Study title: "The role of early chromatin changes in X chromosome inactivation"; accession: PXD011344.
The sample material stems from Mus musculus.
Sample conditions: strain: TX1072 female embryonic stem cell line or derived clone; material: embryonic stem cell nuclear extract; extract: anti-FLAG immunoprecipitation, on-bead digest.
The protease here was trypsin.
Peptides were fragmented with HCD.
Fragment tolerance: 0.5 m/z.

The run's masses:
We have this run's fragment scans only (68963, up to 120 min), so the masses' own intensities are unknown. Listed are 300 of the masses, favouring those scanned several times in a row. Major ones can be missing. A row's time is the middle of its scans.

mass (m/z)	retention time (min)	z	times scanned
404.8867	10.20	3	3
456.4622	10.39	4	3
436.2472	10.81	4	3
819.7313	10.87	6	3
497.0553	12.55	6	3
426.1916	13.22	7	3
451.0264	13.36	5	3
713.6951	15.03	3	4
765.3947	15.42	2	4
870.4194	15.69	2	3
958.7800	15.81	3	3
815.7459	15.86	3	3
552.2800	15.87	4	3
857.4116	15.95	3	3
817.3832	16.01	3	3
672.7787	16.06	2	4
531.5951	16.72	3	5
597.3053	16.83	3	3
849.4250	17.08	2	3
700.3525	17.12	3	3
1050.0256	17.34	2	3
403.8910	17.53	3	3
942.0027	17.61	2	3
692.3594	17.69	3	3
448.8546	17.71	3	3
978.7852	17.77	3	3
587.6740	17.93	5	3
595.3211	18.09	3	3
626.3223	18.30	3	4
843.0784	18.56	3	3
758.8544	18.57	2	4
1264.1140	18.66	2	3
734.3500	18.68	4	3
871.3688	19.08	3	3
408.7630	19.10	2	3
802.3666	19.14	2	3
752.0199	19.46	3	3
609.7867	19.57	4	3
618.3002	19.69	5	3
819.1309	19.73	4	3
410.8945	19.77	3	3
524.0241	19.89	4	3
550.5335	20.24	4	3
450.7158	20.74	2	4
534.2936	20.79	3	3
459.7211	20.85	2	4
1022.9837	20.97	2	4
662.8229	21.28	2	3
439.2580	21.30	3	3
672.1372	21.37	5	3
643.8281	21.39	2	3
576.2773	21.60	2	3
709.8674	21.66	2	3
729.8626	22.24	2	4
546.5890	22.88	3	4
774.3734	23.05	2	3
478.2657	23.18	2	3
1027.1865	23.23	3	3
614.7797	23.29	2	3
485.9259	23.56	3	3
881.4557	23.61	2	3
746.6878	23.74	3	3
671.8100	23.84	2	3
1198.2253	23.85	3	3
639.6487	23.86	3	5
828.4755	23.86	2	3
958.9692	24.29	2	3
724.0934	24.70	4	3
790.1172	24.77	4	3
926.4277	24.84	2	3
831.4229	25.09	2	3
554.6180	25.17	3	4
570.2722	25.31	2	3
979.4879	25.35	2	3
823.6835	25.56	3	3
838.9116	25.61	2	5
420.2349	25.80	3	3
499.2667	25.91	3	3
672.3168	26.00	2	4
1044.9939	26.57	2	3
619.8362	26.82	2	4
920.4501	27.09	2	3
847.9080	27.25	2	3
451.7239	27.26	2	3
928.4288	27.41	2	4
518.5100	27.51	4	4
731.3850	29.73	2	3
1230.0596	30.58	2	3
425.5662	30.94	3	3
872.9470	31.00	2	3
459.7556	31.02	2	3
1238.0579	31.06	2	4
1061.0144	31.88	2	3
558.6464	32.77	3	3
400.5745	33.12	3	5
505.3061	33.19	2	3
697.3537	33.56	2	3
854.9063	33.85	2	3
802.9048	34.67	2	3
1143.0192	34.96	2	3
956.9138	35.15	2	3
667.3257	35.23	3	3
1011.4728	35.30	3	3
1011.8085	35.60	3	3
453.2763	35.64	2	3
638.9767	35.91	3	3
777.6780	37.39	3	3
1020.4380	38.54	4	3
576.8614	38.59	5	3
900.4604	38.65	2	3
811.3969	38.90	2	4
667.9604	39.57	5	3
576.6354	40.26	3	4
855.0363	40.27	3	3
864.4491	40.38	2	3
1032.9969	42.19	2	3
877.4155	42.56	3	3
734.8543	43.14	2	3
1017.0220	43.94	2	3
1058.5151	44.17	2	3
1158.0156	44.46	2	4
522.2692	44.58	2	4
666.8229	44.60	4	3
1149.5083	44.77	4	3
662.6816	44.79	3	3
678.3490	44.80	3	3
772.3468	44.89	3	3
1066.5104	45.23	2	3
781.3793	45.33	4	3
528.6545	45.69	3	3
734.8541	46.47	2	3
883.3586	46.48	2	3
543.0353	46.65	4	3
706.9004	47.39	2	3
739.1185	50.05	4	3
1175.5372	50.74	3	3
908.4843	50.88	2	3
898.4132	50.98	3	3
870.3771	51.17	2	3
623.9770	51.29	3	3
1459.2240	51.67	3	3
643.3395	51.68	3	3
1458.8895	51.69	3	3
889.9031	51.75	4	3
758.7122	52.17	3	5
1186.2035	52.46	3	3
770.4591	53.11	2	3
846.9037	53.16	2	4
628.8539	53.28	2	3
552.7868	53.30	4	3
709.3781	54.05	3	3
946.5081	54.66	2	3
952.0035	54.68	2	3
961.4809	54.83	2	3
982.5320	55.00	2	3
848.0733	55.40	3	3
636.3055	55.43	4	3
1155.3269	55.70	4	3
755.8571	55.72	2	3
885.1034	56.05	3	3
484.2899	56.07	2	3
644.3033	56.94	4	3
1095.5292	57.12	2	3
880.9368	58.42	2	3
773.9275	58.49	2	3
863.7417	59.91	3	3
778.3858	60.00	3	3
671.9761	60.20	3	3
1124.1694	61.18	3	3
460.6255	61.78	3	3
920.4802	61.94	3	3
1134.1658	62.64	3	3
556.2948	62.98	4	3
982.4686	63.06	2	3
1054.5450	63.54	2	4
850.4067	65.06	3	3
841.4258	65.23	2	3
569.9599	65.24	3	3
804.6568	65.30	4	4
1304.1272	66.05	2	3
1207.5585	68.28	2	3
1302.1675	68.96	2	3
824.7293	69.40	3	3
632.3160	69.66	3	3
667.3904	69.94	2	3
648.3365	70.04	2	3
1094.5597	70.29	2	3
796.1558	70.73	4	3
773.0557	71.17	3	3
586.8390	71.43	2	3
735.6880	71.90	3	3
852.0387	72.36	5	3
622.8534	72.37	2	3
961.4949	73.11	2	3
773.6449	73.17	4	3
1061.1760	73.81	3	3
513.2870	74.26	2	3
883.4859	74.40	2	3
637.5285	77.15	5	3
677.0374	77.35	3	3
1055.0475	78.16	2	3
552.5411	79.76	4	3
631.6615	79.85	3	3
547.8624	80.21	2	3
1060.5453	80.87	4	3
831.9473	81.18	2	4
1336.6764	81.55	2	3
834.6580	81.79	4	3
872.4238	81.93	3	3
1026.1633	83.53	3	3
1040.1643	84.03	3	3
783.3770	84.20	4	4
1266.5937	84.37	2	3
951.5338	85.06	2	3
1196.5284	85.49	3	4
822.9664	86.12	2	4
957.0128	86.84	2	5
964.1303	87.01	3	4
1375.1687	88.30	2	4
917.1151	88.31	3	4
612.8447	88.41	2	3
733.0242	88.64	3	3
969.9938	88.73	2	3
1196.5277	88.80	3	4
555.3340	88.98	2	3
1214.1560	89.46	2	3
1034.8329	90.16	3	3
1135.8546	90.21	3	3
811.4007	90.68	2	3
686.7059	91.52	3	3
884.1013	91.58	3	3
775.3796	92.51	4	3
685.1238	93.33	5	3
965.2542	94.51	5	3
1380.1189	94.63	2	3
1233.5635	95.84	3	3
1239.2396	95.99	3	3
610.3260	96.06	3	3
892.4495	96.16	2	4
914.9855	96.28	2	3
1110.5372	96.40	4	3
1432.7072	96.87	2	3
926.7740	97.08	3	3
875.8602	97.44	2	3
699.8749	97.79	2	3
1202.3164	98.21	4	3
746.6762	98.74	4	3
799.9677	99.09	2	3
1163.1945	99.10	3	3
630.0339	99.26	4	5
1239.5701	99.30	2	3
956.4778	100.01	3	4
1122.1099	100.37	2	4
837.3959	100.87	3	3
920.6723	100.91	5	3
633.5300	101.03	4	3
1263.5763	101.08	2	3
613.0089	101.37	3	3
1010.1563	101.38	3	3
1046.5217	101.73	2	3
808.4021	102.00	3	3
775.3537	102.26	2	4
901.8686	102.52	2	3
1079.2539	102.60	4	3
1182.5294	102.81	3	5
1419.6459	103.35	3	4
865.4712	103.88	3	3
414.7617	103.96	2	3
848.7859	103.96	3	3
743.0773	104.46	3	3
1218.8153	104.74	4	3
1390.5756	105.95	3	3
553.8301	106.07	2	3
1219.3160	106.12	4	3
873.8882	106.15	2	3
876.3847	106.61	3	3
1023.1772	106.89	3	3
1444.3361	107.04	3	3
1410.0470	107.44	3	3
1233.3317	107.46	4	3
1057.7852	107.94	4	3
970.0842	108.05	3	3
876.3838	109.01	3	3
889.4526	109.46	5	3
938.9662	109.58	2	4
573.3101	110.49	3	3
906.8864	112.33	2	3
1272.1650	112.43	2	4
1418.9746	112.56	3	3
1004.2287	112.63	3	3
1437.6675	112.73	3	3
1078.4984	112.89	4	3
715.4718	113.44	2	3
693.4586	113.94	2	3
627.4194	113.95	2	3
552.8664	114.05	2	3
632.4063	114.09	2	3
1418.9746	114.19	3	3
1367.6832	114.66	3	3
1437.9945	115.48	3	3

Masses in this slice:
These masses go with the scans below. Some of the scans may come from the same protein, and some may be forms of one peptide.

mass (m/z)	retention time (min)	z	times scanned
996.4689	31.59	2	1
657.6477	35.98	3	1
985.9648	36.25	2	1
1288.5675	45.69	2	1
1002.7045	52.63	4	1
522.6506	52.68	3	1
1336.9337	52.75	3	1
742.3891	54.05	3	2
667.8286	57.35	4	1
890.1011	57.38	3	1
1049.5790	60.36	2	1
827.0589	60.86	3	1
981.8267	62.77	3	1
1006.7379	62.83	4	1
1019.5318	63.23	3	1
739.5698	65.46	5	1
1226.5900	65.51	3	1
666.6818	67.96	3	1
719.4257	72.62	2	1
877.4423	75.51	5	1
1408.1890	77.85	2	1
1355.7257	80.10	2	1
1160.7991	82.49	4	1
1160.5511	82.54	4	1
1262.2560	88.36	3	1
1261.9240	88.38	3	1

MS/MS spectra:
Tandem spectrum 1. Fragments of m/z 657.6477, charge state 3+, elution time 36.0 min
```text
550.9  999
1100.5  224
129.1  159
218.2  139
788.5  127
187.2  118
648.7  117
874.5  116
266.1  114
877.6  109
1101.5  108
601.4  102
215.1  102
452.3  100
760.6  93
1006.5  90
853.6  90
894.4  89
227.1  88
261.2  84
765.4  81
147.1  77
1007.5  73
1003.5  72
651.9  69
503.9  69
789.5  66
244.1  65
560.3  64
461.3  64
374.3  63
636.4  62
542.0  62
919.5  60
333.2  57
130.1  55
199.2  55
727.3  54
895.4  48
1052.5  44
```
Labelled peaks:
mz,ion
147.1,y1 +K
218.2,y2 +A
333.2,y3 +D
461.3,y4 +K
560.3,y5 +V
788.5,y7 +DL
919.5,y8 +M
1006.5,y9 +S
503.9,y9++
760.6,y14++
853.6,y15++ +W
266.1,b2 +HQ
452.3,b3 +W
227.1,b3++
636.4,b5 +PS
765.4,b6 +E
894.4,b7 +E
1052.5,b9 +AS
877.6,b15++
129.1,y1-H2O
651.9,p-H2O+++
789.5,y7 iso1
895.4,b7 iso1
1007.5,y9 iso1
Sequence: HQWPSEEASMDLVKDAK
Posterior probability: 0.99
Could also be: -
Protein: Actin filament-associated protein 1 (Afap1, Q80YS6)

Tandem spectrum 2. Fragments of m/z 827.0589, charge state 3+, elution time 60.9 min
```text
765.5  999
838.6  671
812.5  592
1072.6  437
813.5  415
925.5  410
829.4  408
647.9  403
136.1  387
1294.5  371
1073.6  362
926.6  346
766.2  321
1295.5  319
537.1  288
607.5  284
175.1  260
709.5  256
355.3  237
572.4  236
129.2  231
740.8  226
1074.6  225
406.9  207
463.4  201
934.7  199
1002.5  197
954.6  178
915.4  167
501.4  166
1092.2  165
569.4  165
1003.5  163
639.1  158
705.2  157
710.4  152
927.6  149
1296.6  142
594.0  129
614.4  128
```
Labelled peaks:
mz,ion
175.1,y1 +R
501.4,y4 +NVI
572.4,y5 +A
709.5,y6 +H
355.3,y6++
812.5,y7 +C
406.9,y7++
925.5,y8 +I
463.4,y8++
1072.6,y9 +F
537.1,y9++
765.5,y19+++
915.4,b8
1002.5,b9 +S
1294.5,b11 +YE
647.9,b11++
954.6,b16++
136.1,imm(Y)
710.4,y6 iso1
1073.6,y9 iso1
1295.5,b11 iso1
Sequence: ADARQEEDSYEIFICHANVIR
Posterior probability: 0.99
Could also be: -
Protein: Serine/threonine-protein phosphatase PGAM5, mitochondrial (Pgam5, Q8BX10)

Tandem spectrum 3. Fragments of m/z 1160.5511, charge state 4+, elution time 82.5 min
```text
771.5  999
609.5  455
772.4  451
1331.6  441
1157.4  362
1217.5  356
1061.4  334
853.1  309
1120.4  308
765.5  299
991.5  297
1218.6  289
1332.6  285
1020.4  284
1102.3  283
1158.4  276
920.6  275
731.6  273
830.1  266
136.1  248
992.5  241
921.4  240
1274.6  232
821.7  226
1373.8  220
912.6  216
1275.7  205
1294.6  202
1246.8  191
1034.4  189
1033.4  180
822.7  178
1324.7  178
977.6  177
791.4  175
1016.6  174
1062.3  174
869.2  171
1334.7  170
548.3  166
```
Labelled peaks:
mz,ion
548.3,y4
791.4,y6 +DQ
991.5,y8 +AE
1120.4,y9 +E
1217.5,y10 +P
609.5,y10++
1274.6,y11 +G
1331.6,y12 +G
771.5,y14++ +PL
853.1,y15++ +Y
765.5,b13++
1033.4,b26+++
136.1,imm(Y)
1218.6,y10 iso1
1275.7,y11 iso1
1332.6,y12 iso1
Sequence: ENQEVVRSSEEQNLESLITFKEESQYPLGGPEAEDQMLER via the M+1 peak
Posterior probability: 0.85
Could also be: -
Protein: Nestin (Nes, Q6P5H2)

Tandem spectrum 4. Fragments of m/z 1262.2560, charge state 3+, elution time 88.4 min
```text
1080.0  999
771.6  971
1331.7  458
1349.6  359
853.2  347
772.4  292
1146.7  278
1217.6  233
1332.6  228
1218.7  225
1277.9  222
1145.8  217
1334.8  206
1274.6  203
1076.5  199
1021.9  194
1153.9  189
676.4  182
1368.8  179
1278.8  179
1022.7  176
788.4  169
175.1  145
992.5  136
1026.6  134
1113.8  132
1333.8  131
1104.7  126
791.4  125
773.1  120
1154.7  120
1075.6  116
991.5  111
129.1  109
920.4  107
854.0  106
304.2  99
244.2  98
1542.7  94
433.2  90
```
Labelled peaks:
mz,ion
304.2,y2 +ER
676.4,y5 +QML
791.4,y6 +D
920.4,y7 +E
991.5,y8 +A
1217.6,y10 +PE
1274.6,y11 +G
771.6,y14++ +PLG
853.2,y15++ +Y
1153.9,y20++
1277.9,y22++ +TF
433.2,b4
788.4,b7 +QNL
175.1,b2 or y1
1331.7,y12 or b12
1218.7,y10 iso1
Sequence: SSEEQNLESLITFKEESQYPLGGPEAEDQMLER via the M+1 peak
Posterior probability: 0.80
Could also be: SSEEQNLESLITFKEESQ(deam)YPLGGPEAEDQMLER, probability 0.05
Deamidation and a 13C precursor both add about 1 Da.
Protein: Nestin (Nes, Q6P5H2)

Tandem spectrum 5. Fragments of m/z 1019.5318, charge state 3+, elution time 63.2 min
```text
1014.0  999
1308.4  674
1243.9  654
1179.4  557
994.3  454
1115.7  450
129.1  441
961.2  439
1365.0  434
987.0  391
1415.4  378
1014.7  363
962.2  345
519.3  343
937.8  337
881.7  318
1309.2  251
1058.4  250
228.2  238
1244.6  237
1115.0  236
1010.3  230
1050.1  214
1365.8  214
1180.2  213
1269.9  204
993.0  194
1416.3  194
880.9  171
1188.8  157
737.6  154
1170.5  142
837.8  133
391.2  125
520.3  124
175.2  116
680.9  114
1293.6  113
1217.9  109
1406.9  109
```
Labelled peaks:
mz,ion
175.2,y1 +R
519.3,y4 +ASW
680.9,y13++
737.6,y14++ +L
837.8,y16++ +AE
880.9,y17++ +S
937.8,y18++ +L
994.3,y19++ +L
1058.4,y20++ +Q
1115.0,y21++ +N
1179.4,y22++ +Q
1243.9,y23++ +E
1308.4,y24++ +E
1365.0,y25++ +L
1415.4,y26++ +T
987.0,y27+++ +K
228.2,b2 +VK
1269.9,b24++
1170.5,y22-NH3++ or y22-H2O++
1014.0,p-H2O+++
520.3,y4 iso1
Sequence: VKTLEEQNQLLSAELGGLRAQSGDASWR
Posterior probability: 0.99
Could also be: -
Protein: Nestin (Nes, Q6P5H2)

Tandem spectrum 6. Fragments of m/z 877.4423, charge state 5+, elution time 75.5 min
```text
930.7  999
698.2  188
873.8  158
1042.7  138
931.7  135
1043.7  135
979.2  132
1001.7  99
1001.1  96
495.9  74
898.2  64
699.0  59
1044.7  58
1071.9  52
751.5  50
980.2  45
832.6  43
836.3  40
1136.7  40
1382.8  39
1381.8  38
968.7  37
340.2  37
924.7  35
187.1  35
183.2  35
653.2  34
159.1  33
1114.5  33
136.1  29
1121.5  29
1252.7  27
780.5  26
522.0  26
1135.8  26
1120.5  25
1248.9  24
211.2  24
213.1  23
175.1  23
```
Labelled peaks:
mz,ion
175.1,y1 +R
495.9,y9++
832.6,y21+++
968.7,y25+++
1001.1,y26+++ +P
187.1,b2 +VS
1042.7,b10
522.0,b10++
1381.8,b13 +PIE
979.2,y17++ or b19-NH3++
873.8,p-H2O^5
136.1,imm(Y)
1382.8,b13 iso1
Sequence: VSTDLLREGAPIEPDPPVSHWKPEAVYYEDGARIEAAFR via the M+2 peak
Posterior probability: 0.90
Could also be: -
Protein: a variant or close relative of Serine/threonine-protein phosphatase PGAM5, mitochondrial (Pgam5, Q8BX10)

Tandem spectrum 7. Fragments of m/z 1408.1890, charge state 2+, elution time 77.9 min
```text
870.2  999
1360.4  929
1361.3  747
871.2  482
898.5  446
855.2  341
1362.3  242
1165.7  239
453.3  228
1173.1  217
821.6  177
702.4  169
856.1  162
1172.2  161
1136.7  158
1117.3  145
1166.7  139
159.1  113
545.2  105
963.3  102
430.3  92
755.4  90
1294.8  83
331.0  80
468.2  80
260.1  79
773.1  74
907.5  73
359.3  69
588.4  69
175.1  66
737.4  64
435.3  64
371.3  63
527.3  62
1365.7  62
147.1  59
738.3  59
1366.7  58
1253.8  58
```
Labelled peaks:
mz,ion
147.1,y1 +K
260.1,y2 +L
359.3,y3 +V
430.3,y4 +A
588.4,y6 +SA
702.4,y7 +N
898.5,y9 +PV
1165.7,y12 +GPL
1294.8,y13 +E
1365.7,y14 +A
545.2,b5
755.4,b7 +PI
527.3,b5-H2O
737.4,b7-H2O
1166.7,y12 iso1
1366.7,y14 iso1
Sequence: TLENSPISSCDTSDAEGPLPVNSAAVLK
Posterior probability: 0.90
Could also be: -
Protein: Actin filament-associated protein 1 (Afap1, Q80YS6)

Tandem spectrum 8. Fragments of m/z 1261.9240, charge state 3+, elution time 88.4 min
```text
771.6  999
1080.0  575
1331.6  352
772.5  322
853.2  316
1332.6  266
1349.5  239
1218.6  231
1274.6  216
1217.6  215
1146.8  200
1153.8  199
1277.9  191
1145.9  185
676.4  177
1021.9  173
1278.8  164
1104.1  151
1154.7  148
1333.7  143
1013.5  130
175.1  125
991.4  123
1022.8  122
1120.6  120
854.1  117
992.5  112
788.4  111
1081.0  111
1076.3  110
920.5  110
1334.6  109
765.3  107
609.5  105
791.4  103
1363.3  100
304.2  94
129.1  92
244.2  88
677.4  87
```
Labelled peaks:
mz,ion
676.4,y5
791.4,y6 +D
920.5,y7 +E
991.4,y8 +A
1120.6,y9 +E
1217.6,y10 +P
609.5,y10++
1274.6,y11 +G
771.6,y14++ +PLG
853.2,y15++ +Y
1153.8,y20++
1277.9,y22++ +TF
788.4,b7
175.1,y1 or b2
304.2,y2 or b3
1331.6,y12 or b12
677.4,y5 iso1
Sequence: SSEEQNLESLITFKEESQYPLGGPEAEDQMLER
Posterior probability: 0.99
Could also be: -
Protein: Nestin (Nes, Q6P5H2)

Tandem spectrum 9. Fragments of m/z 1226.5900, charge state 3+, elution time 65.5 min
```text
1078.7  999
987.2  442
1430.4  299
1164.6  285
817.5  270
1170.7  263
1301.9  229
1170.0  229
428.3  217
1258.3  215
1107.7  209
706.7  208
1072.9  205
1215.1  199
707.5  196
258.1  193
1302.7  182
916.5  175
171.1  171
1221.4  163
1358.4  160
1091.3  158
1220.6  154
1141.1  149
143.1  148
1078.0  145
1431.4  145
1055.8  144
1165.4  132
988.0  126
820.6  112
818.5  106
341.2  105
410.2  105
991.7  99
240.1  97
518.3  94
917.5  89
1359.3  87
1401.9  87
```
Labelled peaks:
mz,ion
518.3,y5
817.5,y8 +PCV
916.5,y9 +V
987.2,y19++
1055.8,y20++ +H
1091.3,y21++ +A
1258.3,y24++ +NGY
1301.9,y25++ +S
1358.4,y26++ +L
1401.9,y27++ +S
1430.4,y28++ +G
991.7,y29+++ +L
1141.1,y33+++
1170.0,y34+++ +S
171.1,b2 +AV
258.1,b3 +S
240.1,b3-H2O
341.2,b4-H2O
428.3,b5-H2O
143.1,a2
1220.6,p-H2O+++
818.5,y8 iso1
917.5,y9 iso1
Sequence: AVSTSPYLGSLSNGYAHPSGTALHYDDVPCVNGSLK
Posterior probability: 0.90
Could also be: -
Protein: Actin filament-associated protein 1 (Afap1, Q80YS6)

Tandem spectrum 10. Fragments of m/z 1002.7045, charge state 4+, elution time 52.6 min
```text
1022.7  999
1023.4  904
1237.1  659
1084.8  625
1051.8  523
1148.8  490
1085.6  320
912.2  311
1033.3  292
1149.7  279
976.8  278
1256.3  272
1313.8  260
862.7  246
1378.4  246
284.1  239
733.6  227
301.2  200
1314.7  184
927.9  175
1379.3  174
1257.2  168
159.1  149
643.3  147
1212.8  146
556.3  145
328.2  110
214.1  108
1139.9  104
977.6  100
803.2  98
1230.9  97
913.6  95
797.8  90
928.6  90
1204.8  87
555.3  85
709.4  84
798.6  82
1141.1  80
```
Labelled peaks:
mz,ion
733.6,y12++
797.8,y13++ +E
862.7,y14++ +E
976.8,y16++ +EV
1033.3,y17++ +L
1084.8,y18++ +C
1148.8,y19++ +Q
1212.8,y20++ +Q
1256.3,y21++ +S
1313.8,y22++ +D
1378.4,y23++ +E
1022.7,y27+++
1051.8,y28+++ +S
301.2,b2 +WN
284.1,b2-NH3
709.4,b6-H2O
1023.4,b9-NH3
912.2,y15++ or b17-H2O++
159.1,imm(W)
Sequence: WNPETVESPGGVEDSQQCLEVEEGPEREQHQESLR
Posterior probability: 0.90
Could also be: -
Protein: Nestin (Nes, Q6P5H2)

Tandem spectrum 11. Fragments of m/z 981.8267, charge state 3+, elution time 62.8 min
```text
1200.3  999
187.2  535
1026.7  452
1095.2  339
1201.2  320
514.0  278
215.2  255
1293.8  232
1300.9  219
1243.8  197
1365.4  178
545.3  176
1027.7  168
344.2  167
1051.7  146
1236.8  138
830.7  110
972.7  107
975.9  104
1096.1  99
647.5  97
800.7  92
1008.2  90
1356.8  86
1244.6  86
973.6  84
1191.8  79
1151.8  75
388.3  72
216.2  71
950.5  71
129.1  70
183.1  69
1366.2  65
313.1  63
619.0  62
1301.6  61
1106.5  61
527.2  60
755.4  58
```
Against scan 7, the neutral mass is about 128.09 Da heavier. Recurring here: scan 7's b5 and b7. Moved by the same mass: that scan's y2 to 388.3 (y3 here), y7 to 830.7 (y8 here), y9 to 1026.7 (y10 here), y12 to 1293.8 (y13 here).
Labelled peaks:
mz,ion
388.3,y3 +LKK
830.7,y8
1026.7,y10 +PV
514.0,y10++
1236.8,y12 +PL
619.0,y12++
1293.8,y13 +G
647.5,y13++
1051.7,y21++
1095.2,y22++ +S
1151.8,y23++ +I
1200.3,y24++ +P
800.7,y24+++
1243.8,y25++ +S
1300.9,y26++ +N
1365.4,y27++ +E
215.2,b2 +TL
344.2,b3 +E
545.3,b5 +NS
755.4,b7 +PI
129.1,y1-H2O
527.2,b5-H2O
950.5,b19-H2O++
187.2,a2
1008.2,y20++ or b20++
975.9,p-H2O+++
1027.7,y10 iso1
Sequence: TLENSPISSCDTSDAEGPLPVNSAAVLKK
Posterior probability: 0.90
Could also be: -
Protein: Actin filament-associated protein 1 (Afap1, Q80YS6)

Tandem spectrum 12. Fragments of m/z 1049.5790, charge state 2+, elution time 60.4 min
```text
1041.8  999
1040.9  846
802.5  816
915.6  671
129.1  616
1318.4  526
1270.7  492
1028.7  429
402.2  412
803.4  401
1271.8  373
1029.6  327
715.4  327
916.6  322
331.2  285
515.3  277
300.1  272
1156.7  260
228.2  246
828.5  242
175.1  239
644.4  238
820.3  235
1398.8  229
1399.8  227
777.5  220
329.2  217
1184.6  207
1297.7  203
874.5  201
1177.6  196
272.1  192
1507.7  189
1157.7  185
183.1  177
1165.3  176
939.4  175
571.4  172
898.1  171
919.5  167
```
Labelled peaks:
mz,ion
175.1,y1 +R
402.2,y4 +GGL
515.3,y5 +L
644.4,y6 +E
715.4,y7 +A
802.5,y8 +S
915.6,y9 +L
1028.7,y10 +L
1156.7,y11 +Q
1270.7,y12 +N
1398.8,y13 +Q
228.2,b2 +VK
329.2,b3 +T
571.4,b5 +LE
828.5,b7 +EQ
1040.9,p-H2O++
803.4,y8 iso1
916.6,y9 iso1
1029.6,y10 iso1
1157.7,y11 iso1
1271.8,y12 iso1
1399.8,y13 iso1
Sequence: VKTLEEQNQLLSAELGGLR
Posterior probability: 0.99
Could also be: -
Protein: Nestin (Nes, Q6P5H2)

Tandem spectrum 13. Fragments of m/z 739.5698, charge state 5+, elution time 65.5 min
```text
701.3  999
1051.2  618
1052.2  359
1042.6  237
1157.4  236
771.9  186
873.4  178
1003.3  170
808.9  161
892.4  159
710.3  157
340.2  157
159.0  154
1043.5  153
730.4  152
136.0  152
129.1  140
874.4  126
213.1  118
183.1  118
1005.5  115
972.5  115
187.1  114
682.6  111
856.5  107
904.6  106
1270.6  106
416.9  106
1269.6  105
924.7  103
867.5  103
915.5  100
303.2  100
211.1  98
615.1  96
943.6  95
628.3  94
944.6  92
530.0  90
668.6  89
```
Labelled peaks:
mz,ion
303.2,y3 +GAR
710.3,y6 +YED
873.4,y7 +Y
972.5,y8 +V
1043.5,y9 +A
1269.6,y11 +PE
904.6,y15++
1051.2,y18++ +PPV
701.3,y18+++
1157.4,y20++ +PD
771.9,y20+++
187.1,b2 +VS
1042.6,b10
943.6,a9
136.0,imm(Y)
159.0,imm(W)
874.4,y7 iso1
Sequence: VSTDLLREGAPIEPDPPVSHWKPEAVYYEDGAR
Posterior probability: 0.90
Could also be: -
Protein: a variant or close relative of Serine/threonine-protein phosphatase PGAM5, mitochondrial (Pgam5, Q8BX10)

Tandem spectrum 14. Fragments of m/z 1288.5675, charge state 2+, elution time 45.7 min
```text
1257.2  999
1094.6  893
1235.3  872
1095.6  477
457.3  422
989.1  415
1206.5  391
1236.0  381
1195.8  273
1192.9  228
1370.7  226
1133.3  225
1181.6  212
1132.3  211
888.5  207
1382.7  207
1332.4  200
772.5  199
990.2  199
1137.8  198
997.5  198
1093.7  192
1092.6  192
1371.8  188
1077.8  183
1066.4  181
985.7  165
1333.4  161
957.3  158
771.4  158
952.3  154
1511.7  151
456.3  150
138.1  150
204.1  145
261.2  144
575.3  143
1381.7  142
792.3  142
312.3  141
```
Labelled peaks:
mz,ion
261.2,y2 +NK
457.3,y4 +PV
997.5,y10
1094.6,y11 +P
1181.6,y12 +S
1066.4,b11
1095.6,y11 iso1
Sequence: EAYSGCSGPVDPECSPPPSTSAPVNK
Posterior probability: 0.60
Could also be: -
Protein: Actin filament-associated protein 1 (Afap1, Q80YS6), if the peptide is right

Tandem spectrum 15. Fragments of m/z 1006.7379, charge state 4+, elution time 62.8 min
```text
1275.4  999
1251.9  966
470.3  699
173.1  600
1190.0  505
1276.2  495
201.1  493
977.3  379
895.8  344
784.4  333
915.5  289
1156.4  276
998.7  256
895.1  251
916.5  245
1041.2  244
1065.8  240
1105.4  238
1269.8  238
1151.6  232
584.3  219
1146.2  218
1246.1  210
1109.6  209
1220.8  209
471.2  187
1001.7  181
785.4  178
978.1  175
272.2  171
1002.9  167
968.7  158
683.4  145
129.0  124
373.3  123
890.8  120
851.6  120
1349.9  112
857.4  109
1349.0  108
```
Labelled peaks:
mz,ion
373.3,y3 +PEK
470.3,y4 +P
584.3,y5 +N
683.4,y6 +V
784.4,y7 +T
915.5,y8 +M
977.3,y17++
1041.2,y18++ +Q
1105.4,y19++ +Q
1349.0,y23++
1065.8,y27+++
1151.6,y29+++ +QE
1190.0,y30+++ +D
201.1,b2 +SL
272.2,b3 +A
857.4,b15++
129.0,y1-H2O
173.1,a2
471.2,y4 iso1
785.4,y7 iso1
Sequence: SLAGQDQEEQKLEQETQQPLRAVEDEQMTVNPPEK via the M+1 peak
Posterior probability: 0.75
Could also be: SLAGQDQEEQKLEQETQQPLRAVEDEQ(deam)MTVNPPEK, probability 0.05
Protein: Nestin (Nes, Q6P5H2), if the peptide is right

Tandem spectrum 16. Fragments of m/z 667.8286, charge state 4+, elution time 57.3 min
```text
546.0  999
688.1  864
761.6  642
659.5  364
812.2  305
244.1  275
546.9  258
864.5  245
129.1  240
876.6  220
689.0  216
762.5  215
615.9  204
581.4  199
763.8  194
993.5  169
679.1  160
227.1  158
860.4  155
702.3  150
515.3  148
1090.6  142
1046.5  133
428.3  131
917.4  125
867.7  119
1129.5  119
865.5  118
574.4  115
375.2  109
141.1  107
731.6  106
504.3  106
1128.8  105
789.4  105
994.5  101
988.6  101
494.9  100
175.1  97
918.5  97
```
Labelled peaks:
mz,ion
175.1,y1 +R
375.2,y3 +SL
504.3,y4 +E
731.6,y6 +NL
860.4,y7 +E
988.6,y8 +K
494.9,y8++
615.9,y10++ +LE
659.5,y11++ +S
688.1,y12++ +G
761.6,y13++ +F
812.2,y14++ +T
876.6,y15++ +E
702.3,b6
789.4,b7 +S
917.4,b8 +Q
1046.5,b9 +E
574.4,b10++ +T
867.7,y15-H2O++
1129.5,b10-H2O
Sequence: KSLEDESQETFGSLEKENLESLR
Posterior probability: 0.99
Could also be: -
Protein: Nestin (Nes, Q6P5H2)

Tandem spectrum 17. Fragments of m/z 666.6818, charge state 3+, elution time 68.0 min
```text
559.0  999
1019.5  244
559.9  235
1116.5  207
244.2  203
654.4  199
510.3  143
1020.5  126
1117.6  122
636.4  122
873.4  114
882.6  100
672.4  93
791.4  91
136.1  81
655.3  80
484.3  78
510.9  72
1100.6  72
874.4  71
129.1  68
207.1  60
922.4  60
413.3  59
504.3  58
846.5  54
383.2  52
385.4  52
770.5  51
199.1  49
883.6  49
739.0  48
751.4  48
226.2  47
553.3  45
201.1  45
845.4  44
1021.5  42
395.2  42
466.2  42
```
Labelled peaks:
mz,ion
244.2,y2 +PK
504.3,y4 +PY
791.4,y7 +SEA
922.4,y8 +M
1019.5,y9 +P
510.3,y9++
1116.5,y10 +P
559.0,y10++
199.1,b2 +TP
413.3,b4 +TL
484.3,b5 +A
672.4,b7 +ST
882.6,b9 +PI
129.1,y1-H2O
226.2,y2-H2O
395.2,b4-H2O
466.2,b5-H2O
553.3,b6-H2O
654.4,b7-H2O
751.4,b8-H2O
739.0,b15-H2O++
136.1,imm(Y)
655.3,b7-H2O iso1
883.6,b9 iso1
1020.5,y9 iso1
1117.6,y10 iso1
Sequence: TPTLASTPIPPMSEAPYPK
Posterior probability: 0.99
Could also be: -
Protein: Nestin (Nes, Q6P5H2)

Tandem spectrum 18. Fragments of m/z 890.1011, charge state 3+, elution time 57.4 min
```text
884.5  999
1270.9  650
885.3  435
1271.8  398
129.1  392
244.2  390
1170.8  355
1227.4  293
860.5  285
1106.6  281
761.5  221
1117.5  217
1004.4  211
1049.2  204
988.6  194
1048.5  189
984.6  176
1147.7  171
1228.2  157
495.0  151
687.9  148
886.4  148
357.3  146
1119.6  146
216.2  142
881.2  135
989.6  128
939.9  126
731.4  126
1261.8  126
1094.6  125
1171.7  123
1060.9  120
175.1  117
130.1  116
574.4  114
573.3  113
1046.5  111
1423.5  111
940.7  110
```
The same neutral mass as scan 16, in a different charge state and at about the same time. The peaks in common include scan 16's b10++, y1, y6, y7, y8, y8++, y12++ and y13++.
Labelled peaks:
mz,ion
175.1,y1 +R
731.4,y6
860.5,y7 +E
988.6,y8 +K
495.0,y8++
1117.5,y9 +E
687.9,y12++ +GSL
761.5,y13++ +F
1048.5,y18++
1170.8,y20++ +ED
1227.4,y21++ +L
1270.9,y22++ +S
216.2,b2 +KS
573.3,b5 +LED
1046.5,b9
574.4,b10++ +T
1147.7,b20++
357.3,y3-H2O
1261.8,y22-H2O++
1119.6,a10
884.5,p-H2O+++
989.6,y8 iso1
Sequence: KSLEDESQETFGSLEKENLESLR
Posterior probability: 0.99
Could also be: -
Protein: Nestin (Nes, Q6P5H2)

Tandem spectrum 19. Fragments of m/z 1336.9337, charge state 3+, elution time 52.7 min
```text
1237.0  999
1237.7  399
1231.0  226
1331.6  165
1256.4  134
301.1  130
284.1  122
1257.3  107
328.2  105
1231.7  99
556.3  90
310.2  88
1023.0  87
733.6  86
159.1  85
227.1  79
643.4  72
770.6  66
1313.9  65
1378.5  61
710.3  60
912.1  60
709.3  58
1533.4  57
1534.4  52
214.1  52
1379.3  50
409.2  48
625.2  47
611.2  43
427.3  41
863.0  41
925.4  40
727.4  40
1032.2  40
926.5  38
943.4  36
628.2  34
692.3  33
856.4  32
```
Labelled peaks:
mz,ion
863.0,y14++
1256.4,y21++
1313.9,y22++ +D
1378.5,y23++ +E
1023.0,y27+++
1237.0,y33+++
301.1,b2 +WN
628.2,b5 +PET
727.4,b6 +V
856.4,b7 +E
943.4,b8 +S
1231.0,y33-H2O+++
284.1,b2-NH3
611.2,b5-NH3
709.3,b6-H2O
710.3,b6-NH3
925.4,b8-H2O
912.1,b17-H2O++
159.1,imm(W)
Sequence: WNPETVESPGGVEDSQQCLEVEEGPEREQHQ(deam)ESLR
Posterior probability: 0.45
Could also be: WNPETVESPGGVEDSQQCLEVEEGPEREQ(deam)HQESLR, probability 0.10; WNPETVESPGGVEDSQQCLEVEEGPEREQHQESLR via the M+1 peak, probability 0.05; WNPETVESPGGVEDSQ(deam)QCLEVEEGPEREQHQESLR, probability 0.05
Protein: Nestin (Nes, Q6P5H2), if the peptide is right

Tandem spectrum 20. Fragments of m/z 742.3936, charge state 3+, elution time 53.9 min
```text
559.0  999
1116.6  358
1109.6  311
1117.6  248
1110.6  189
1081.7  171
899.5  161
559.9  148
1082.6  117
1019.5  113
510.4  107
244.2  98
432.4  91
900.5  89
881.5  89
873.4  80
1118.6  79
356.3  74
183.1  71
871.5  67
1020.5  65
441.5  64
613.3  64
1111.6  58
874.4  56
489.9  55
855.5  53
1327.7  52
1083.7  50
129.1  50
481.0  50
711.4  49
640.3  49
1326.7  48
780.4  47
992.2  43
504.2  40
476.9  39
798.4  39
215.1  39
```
Against scan 17, this peptide measures about 227.14 Da heavier. Shared peaks include that scan's y2, y4, y9, y9++, y10 and y10++. Shifted by that mass: that scan's b4 to 640.3 (b6 here), b5 to 711.4 (b7 here), b7 to 899.5 (b9 here), b9 to 1109.6 (b11 here).
Labelled peaks:
mz,ion
244.2,y2 +PK
504.2,y4 +PY
1019.5,y9
510.4,y9++
1116.6,y10 +P
559.0,y10++
1326.7,y12 +PI
640.3,b6
711.4,b7 +A
356.3,b7++
798.4,b8 +S
899.5,b9 +T
1109.6,b11 +PI
129.1,y1-H2O
780.4,b8-H2O
881.5,b9-H2O
489.9,b10-H2O++
871.5,a9
1081.7,a11
1020.5,y9 iso1
1110.6,b11 iso1
1117.6,y10 iso1
Sequence: ARTPTLASTPIPPMSEAPYPK
Posterior probability: 0.90
Could also be: -
Protein: Nestin (Nes, Q6P5H2)

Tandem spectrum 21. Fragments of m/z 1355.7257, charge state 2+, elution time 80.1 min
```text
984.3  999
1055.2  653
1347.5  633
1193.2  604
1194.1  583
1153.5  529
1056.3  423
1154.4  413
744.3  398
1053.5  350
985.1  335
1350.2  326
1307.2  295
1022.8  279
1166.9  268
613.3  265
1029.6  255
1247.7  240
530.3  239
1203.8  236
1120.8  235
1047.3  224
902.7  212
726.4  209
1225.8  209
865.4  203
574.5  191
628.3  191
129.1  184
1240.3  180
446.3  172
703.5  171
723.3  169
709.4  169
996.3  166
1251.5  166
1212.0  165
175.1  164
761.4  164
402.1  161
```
Labelled peaks:
mz,ion
446.3,y3 +WLK
574.5,y4 +Q
703.5,y5 +E
902.7,y7 +QA
984.3,y17++
1120.8,y20++ +GTD
744.3,b7
1053.5,b10 +PLV
1166.9,b11 +L
129.1,y1-H2O
726.4,b7-H2O
Sequence: ITQQGTDPLVLAVQSKEQAEQWLK
Posterior probability: 0.90
Could also be: -
Protein: Actin filament-associated protein 1 (Afap1, Q80YS6)

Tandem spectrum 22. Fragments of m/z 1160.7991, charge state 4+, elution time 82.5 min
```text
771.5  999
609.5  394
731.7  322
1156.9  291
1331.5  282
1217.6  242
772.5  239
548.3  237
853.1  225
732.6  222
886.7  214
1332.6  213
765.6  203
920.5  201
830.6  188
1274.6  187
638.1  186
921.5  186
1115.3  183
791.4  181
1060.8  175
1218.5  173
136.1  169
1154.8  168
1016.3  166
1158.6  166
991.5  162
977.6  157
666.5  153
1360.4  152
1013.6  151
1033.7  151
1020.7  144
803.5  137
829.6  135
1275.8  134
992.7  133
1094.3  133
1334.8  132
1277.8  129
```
Labelled peaks:
mz,ion
548.3,y4
791.4,y6 +DQ
920.5,y7 +E
991.5,y8 +A
1217.6,y10 +PE
609.5,y10++
1274.6,y11 +G
638.1,y11++
1331.5,y12 +G
666.5,y12++
771.5,y14++ +PL
853.1,y15++ +Y
1277.8,y22++
1094.3,b19++
1033.7,b26+++
1158.6,b10 or b20-H2O++
136.1,imm(Y)
1218.5,y10 iso1
1275.8,y11 iso1
1332.6,y12 iso1
Sequence: ENQEVVRSSEEQN(deam)LESLITFKEESQYPLGGPEAEDQMLER via the M+1 peak
Posterior probability: 0.30
Could also be: ENQEVVRSSEEQNLESLITFKEESQYPLGGPEAEDQMLER via the M+2 peak, probability 0.25; EN(deam)QEVVRSSEEQNLESLITFKEESQYPLGGPEAEDQMLER via the M+1 peak, probability 0.15; ENQEVVRSSEEQNLESLITFKEESQ(deam)YPLGGPEAEDQMLER via the M+1 peak, probability 0.10
Deamidation and a 13C precursor both add about 1 Da.
Protein: Nestin (Nes, Q6P5H2), if the peptide is right

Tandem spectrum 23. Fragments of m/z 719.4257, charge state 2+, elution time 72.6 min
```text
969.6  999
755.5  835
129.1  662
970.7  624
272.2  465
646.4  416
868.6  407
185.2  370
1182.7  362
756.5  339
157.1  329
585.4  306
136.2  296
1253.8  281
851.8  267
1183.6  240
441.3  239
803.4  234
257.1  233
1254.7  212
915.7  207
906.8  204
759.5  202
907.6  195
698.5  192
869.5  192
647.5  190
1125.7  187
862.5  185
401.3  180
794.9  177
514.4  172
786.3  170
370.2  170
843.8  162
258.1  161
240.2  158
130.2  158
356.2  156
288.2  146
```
Labelled peaks:
mz,ion
272.2,y2 +PR
401.3,y3 +E
514.4,y4 +I
585.4,y5 +A
698.5,y6 +L
755.5,y7 +G
868.6,y8 +L
969.6,y9 +T
1125.7,y11 +GV
1182.7,y12 +G
1253.8,y13 +A
185.2,b2 +AL
370.2,b5 +AGG
441.3,a6
157.1,a2 or y1-H2O
756.5,y7 iso1
869.5,y8 iso1
970.7,y9 iso1
1183.6,y12 iso1
1254.7,y13 iso1
Sequence: ALAGGVTLGLAIEPR
Posterior probability: 0.99
Could also be: -
Protein: Actin filament-associated protein 1 (Afap1, Q80YS6)

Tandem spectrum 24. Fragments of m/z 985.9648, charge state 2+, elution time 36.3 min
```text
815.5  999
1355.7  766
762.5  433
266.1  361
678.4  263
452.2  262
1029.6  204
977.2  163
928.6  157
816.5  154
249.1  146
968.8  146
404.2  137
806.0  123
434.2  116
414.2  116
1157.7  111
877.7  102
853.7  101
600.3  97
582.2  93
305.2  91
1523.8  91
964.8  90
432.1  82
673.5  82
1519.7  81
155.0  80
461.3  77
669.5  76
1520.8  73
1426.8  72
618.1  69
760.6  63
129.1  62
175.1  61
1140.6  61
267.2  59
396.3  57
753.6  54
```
The same neutral mass as scan 1, at another charge and at about the same time. Shared peaks include that scan's b2, b3, b15++, y4, y14++ and y15++.
Labelled peaks:
mz,ion
461.3,y4
673.5,y6 +LV
1519.7,y14
760.6,y14++
853.7,y15++ +W
266.1,b2 +HQ
452.2,b3 +W
877.7,b15++
129.1,y1-H2O
249.1,b2-NH3
434.2,b3-H2O
618.1,b5-H2O
977.2,p-H2O++
1520.8,y14 iso1
Sequence: HQWPSEEASMDLVKDAK
Posterior probability: 0.90
Could also be: -
Protein: Actin filament-associated protein 1 (Afap1, Q80YS6)

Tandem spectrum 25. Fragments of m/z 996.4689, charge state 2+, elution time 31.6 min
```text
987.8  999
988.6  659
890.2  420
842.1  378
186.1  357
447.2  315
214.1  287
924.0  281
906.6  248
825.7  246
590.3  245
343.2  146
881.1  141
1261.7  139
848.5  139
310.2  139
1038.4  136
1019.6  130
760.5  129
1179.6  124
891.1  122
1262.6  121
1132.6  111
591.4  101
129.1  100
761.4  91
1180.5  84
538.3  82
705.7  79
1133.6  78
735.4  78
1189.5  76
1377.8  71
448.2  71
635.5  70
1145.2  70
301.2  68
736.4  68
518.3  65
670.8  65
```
Labelled peaks:
mz,ion
310.2,y2 +YK
447.2,y3 +H
1019.6,y8
1132.6,y9 +L
1261.7,y10 +E
825.7,y14++
890.2,y15++ +E
214.1,b2 +NV
343.2,b3 +E
842.1,b15++
129.1,y1-H2O
881.1,y15-H2O++
186.1,a2
987.8,p-H2O++
448.2,y3 iso1
1262.6,y10 iso1
Sequence: NVESGEDELTSRLDHYK
Posterior probability: 0.90
Could also be: -
Protein: Serine/threonine-protein phosphatase PGAM5, mitochondrial (Pgam5, Q8BX10)

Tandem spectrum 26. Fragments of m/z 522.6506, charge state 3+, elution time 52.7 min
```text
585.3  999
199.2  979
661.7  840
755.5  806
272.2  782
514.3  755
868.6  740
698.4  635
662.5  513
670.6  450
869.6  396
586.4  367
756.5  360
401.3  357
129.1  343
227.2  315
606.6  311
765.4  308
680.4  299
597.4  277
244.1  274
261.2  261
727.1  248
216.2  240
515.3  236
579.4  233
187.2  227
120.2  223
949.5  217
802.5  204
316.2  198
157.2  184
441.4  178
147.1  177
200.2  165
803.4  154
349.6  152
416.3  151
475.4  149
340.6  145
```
Relative to scan 23, the neutral mass is about 128.09 Da heavier. Shared peaks include scan 23's y2, y3, y4, y5 and y7.
Labelled peaks:
mz,ion
272.2,y2 +PR
401.3,y3 +E
514.3,y4 +I
585.3,y5 +A
755.5,y7 +GL
441.4,b5
597.4,b7 +GV
579.4,b7-H2O
157.2,y1-H2O or b3++
349.6,b8++ or y6++
680.4,y6-H2O or b8-H2O
698.4,y6 or b8
868.6,y8 or b10
515.3,y4 iso1
586.4,y5 iso1
756.5,y7 iso1
Sequence: KALAGGVTLGLAIEPR
Posterior probability: 0.99
Could also be: -
Protein: Actin filament-associated protein 1 (Afap1, Q80YS6)

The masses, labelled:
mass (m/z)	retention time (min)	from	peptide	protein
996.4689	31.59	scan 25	NVESGEDELTSRLDHYK	Pgam5
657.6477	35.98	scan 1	HQWPSEEASMDLVKDAK	Afap1
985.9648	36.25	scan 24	HQWPSEEASMDLVKDAK	Afap1
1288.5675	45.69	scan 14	EAYSGCSGPVDPECSPPPSTSAPVNK (uncertain)	Afap1, if the peptide is right
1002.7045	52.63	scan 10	WNPETVESPGGVEDSQQCLEVEEGPEREQHQESLR	Nes
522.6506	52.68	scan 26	KALAGGVTLGLAIEPR	Afap1
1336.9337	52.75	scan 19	WNPETVESPGGVEDSQQCLEVEEGPEREQHQ(deam)ESLR (only a guess)	Nes, if the peptide is right
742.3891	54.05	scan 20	ARTPTLASTPIPPMSEAPYPK	Nes
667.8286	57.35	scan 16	KSLEDESQETFGSLEKENLESLR	Nes
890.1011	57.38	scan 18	KSLEDESQETFGSLEKENLESLR	Nes
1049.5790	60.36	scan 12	VKTLEEQNQLLSAELGGLR	Nes
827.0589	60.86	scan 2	ADARQEEDSYEIFICHANVIR	Pgam5
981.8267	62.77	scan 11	TLENSPISSCDTSDAEGPLPVNSAAVLKK	Afap1
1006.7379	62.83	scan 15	SLAGQDQEEQKLEQETQQPLRAVEDEQMTVNPPEK via the M+1 peak (uncertain)	Nes, if the peptide is right
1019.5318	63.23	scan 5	VKTLEEQNQLLSAELGGLRAQSGDASWR	Nes
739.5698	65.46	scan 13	VSTDLLREGAPIEPDPPVSHWKPEAVYYEDGAR	a variant or close relative of Pgam5
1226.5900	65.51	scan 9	AVSTSPYLGSLSNGYAHPSGTALHYDDVPCVNGSLK	Afap1
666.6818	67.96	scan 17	TPTLASTPIPPMSEAPYPK	Nes
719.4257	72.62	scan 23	ALAGGVTLGLAIEPR	Afap1
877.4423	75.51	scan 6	VSTDLLREGAPIEPDPPVSHWKPEAVYYEDGARIEAAFR via the M+2 peak	a variant or close relative of Pgam5
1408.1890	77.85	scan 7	TLENSPISSCDTSDAEGPLPVNSAAVLK	Afap1
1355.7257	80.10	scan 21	ITQQGTDPLVLAVQSKEQAEQWLK	Afap1
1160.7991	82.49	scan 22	ENQEVVRSSEEQN(deam)LESLITFKEESQYPLGGPEAEDQMLER via the M+1 peak (only a guess)	Nes, if the peptide is right
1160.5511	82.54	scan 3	ENQEVVRSSEEQNLESLITFKEESQYPLGGPEAEDQMLER via the M+1 peak	Nes
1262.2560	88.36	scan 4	SSEEQNLESLITFKEESQYPLGGPEAEDQMLER via the M+1 peak (uncertain)	Nes
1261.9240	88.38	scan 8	SSEEQNLESLITFKEESQYPLGGPEAEDQMLER	Nes

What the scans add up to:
- Scans 1, 7, 9, 11, 21, 23, 24 and 26: 7 peptides of Actin filament-associated protein 1 (Afap1, Q80YS6). These scans cover residues 138-154, 218-241, 478-513, 646-661 and 676-704 of its 731 residues. Scan 14 may belong here too.
- Scans 2, 6, 13 and 25: 4 peptides of Serine/threonine-protein phosphatase PGAM5, mitochondrial (Pgam5, Q8BX10) or of its close relatives.
- Scans 3, 4, 5, 8, 10, 12, 16, 17, 18 and 20: 8 peptides of Nestin (Nes, Q6P5H2). These scans cover residues 26-53, 381-401, 637-676, 1009-1031 and 1181-1215 of its 1864 residues. Scans 15, 19 and 22 may belong here too.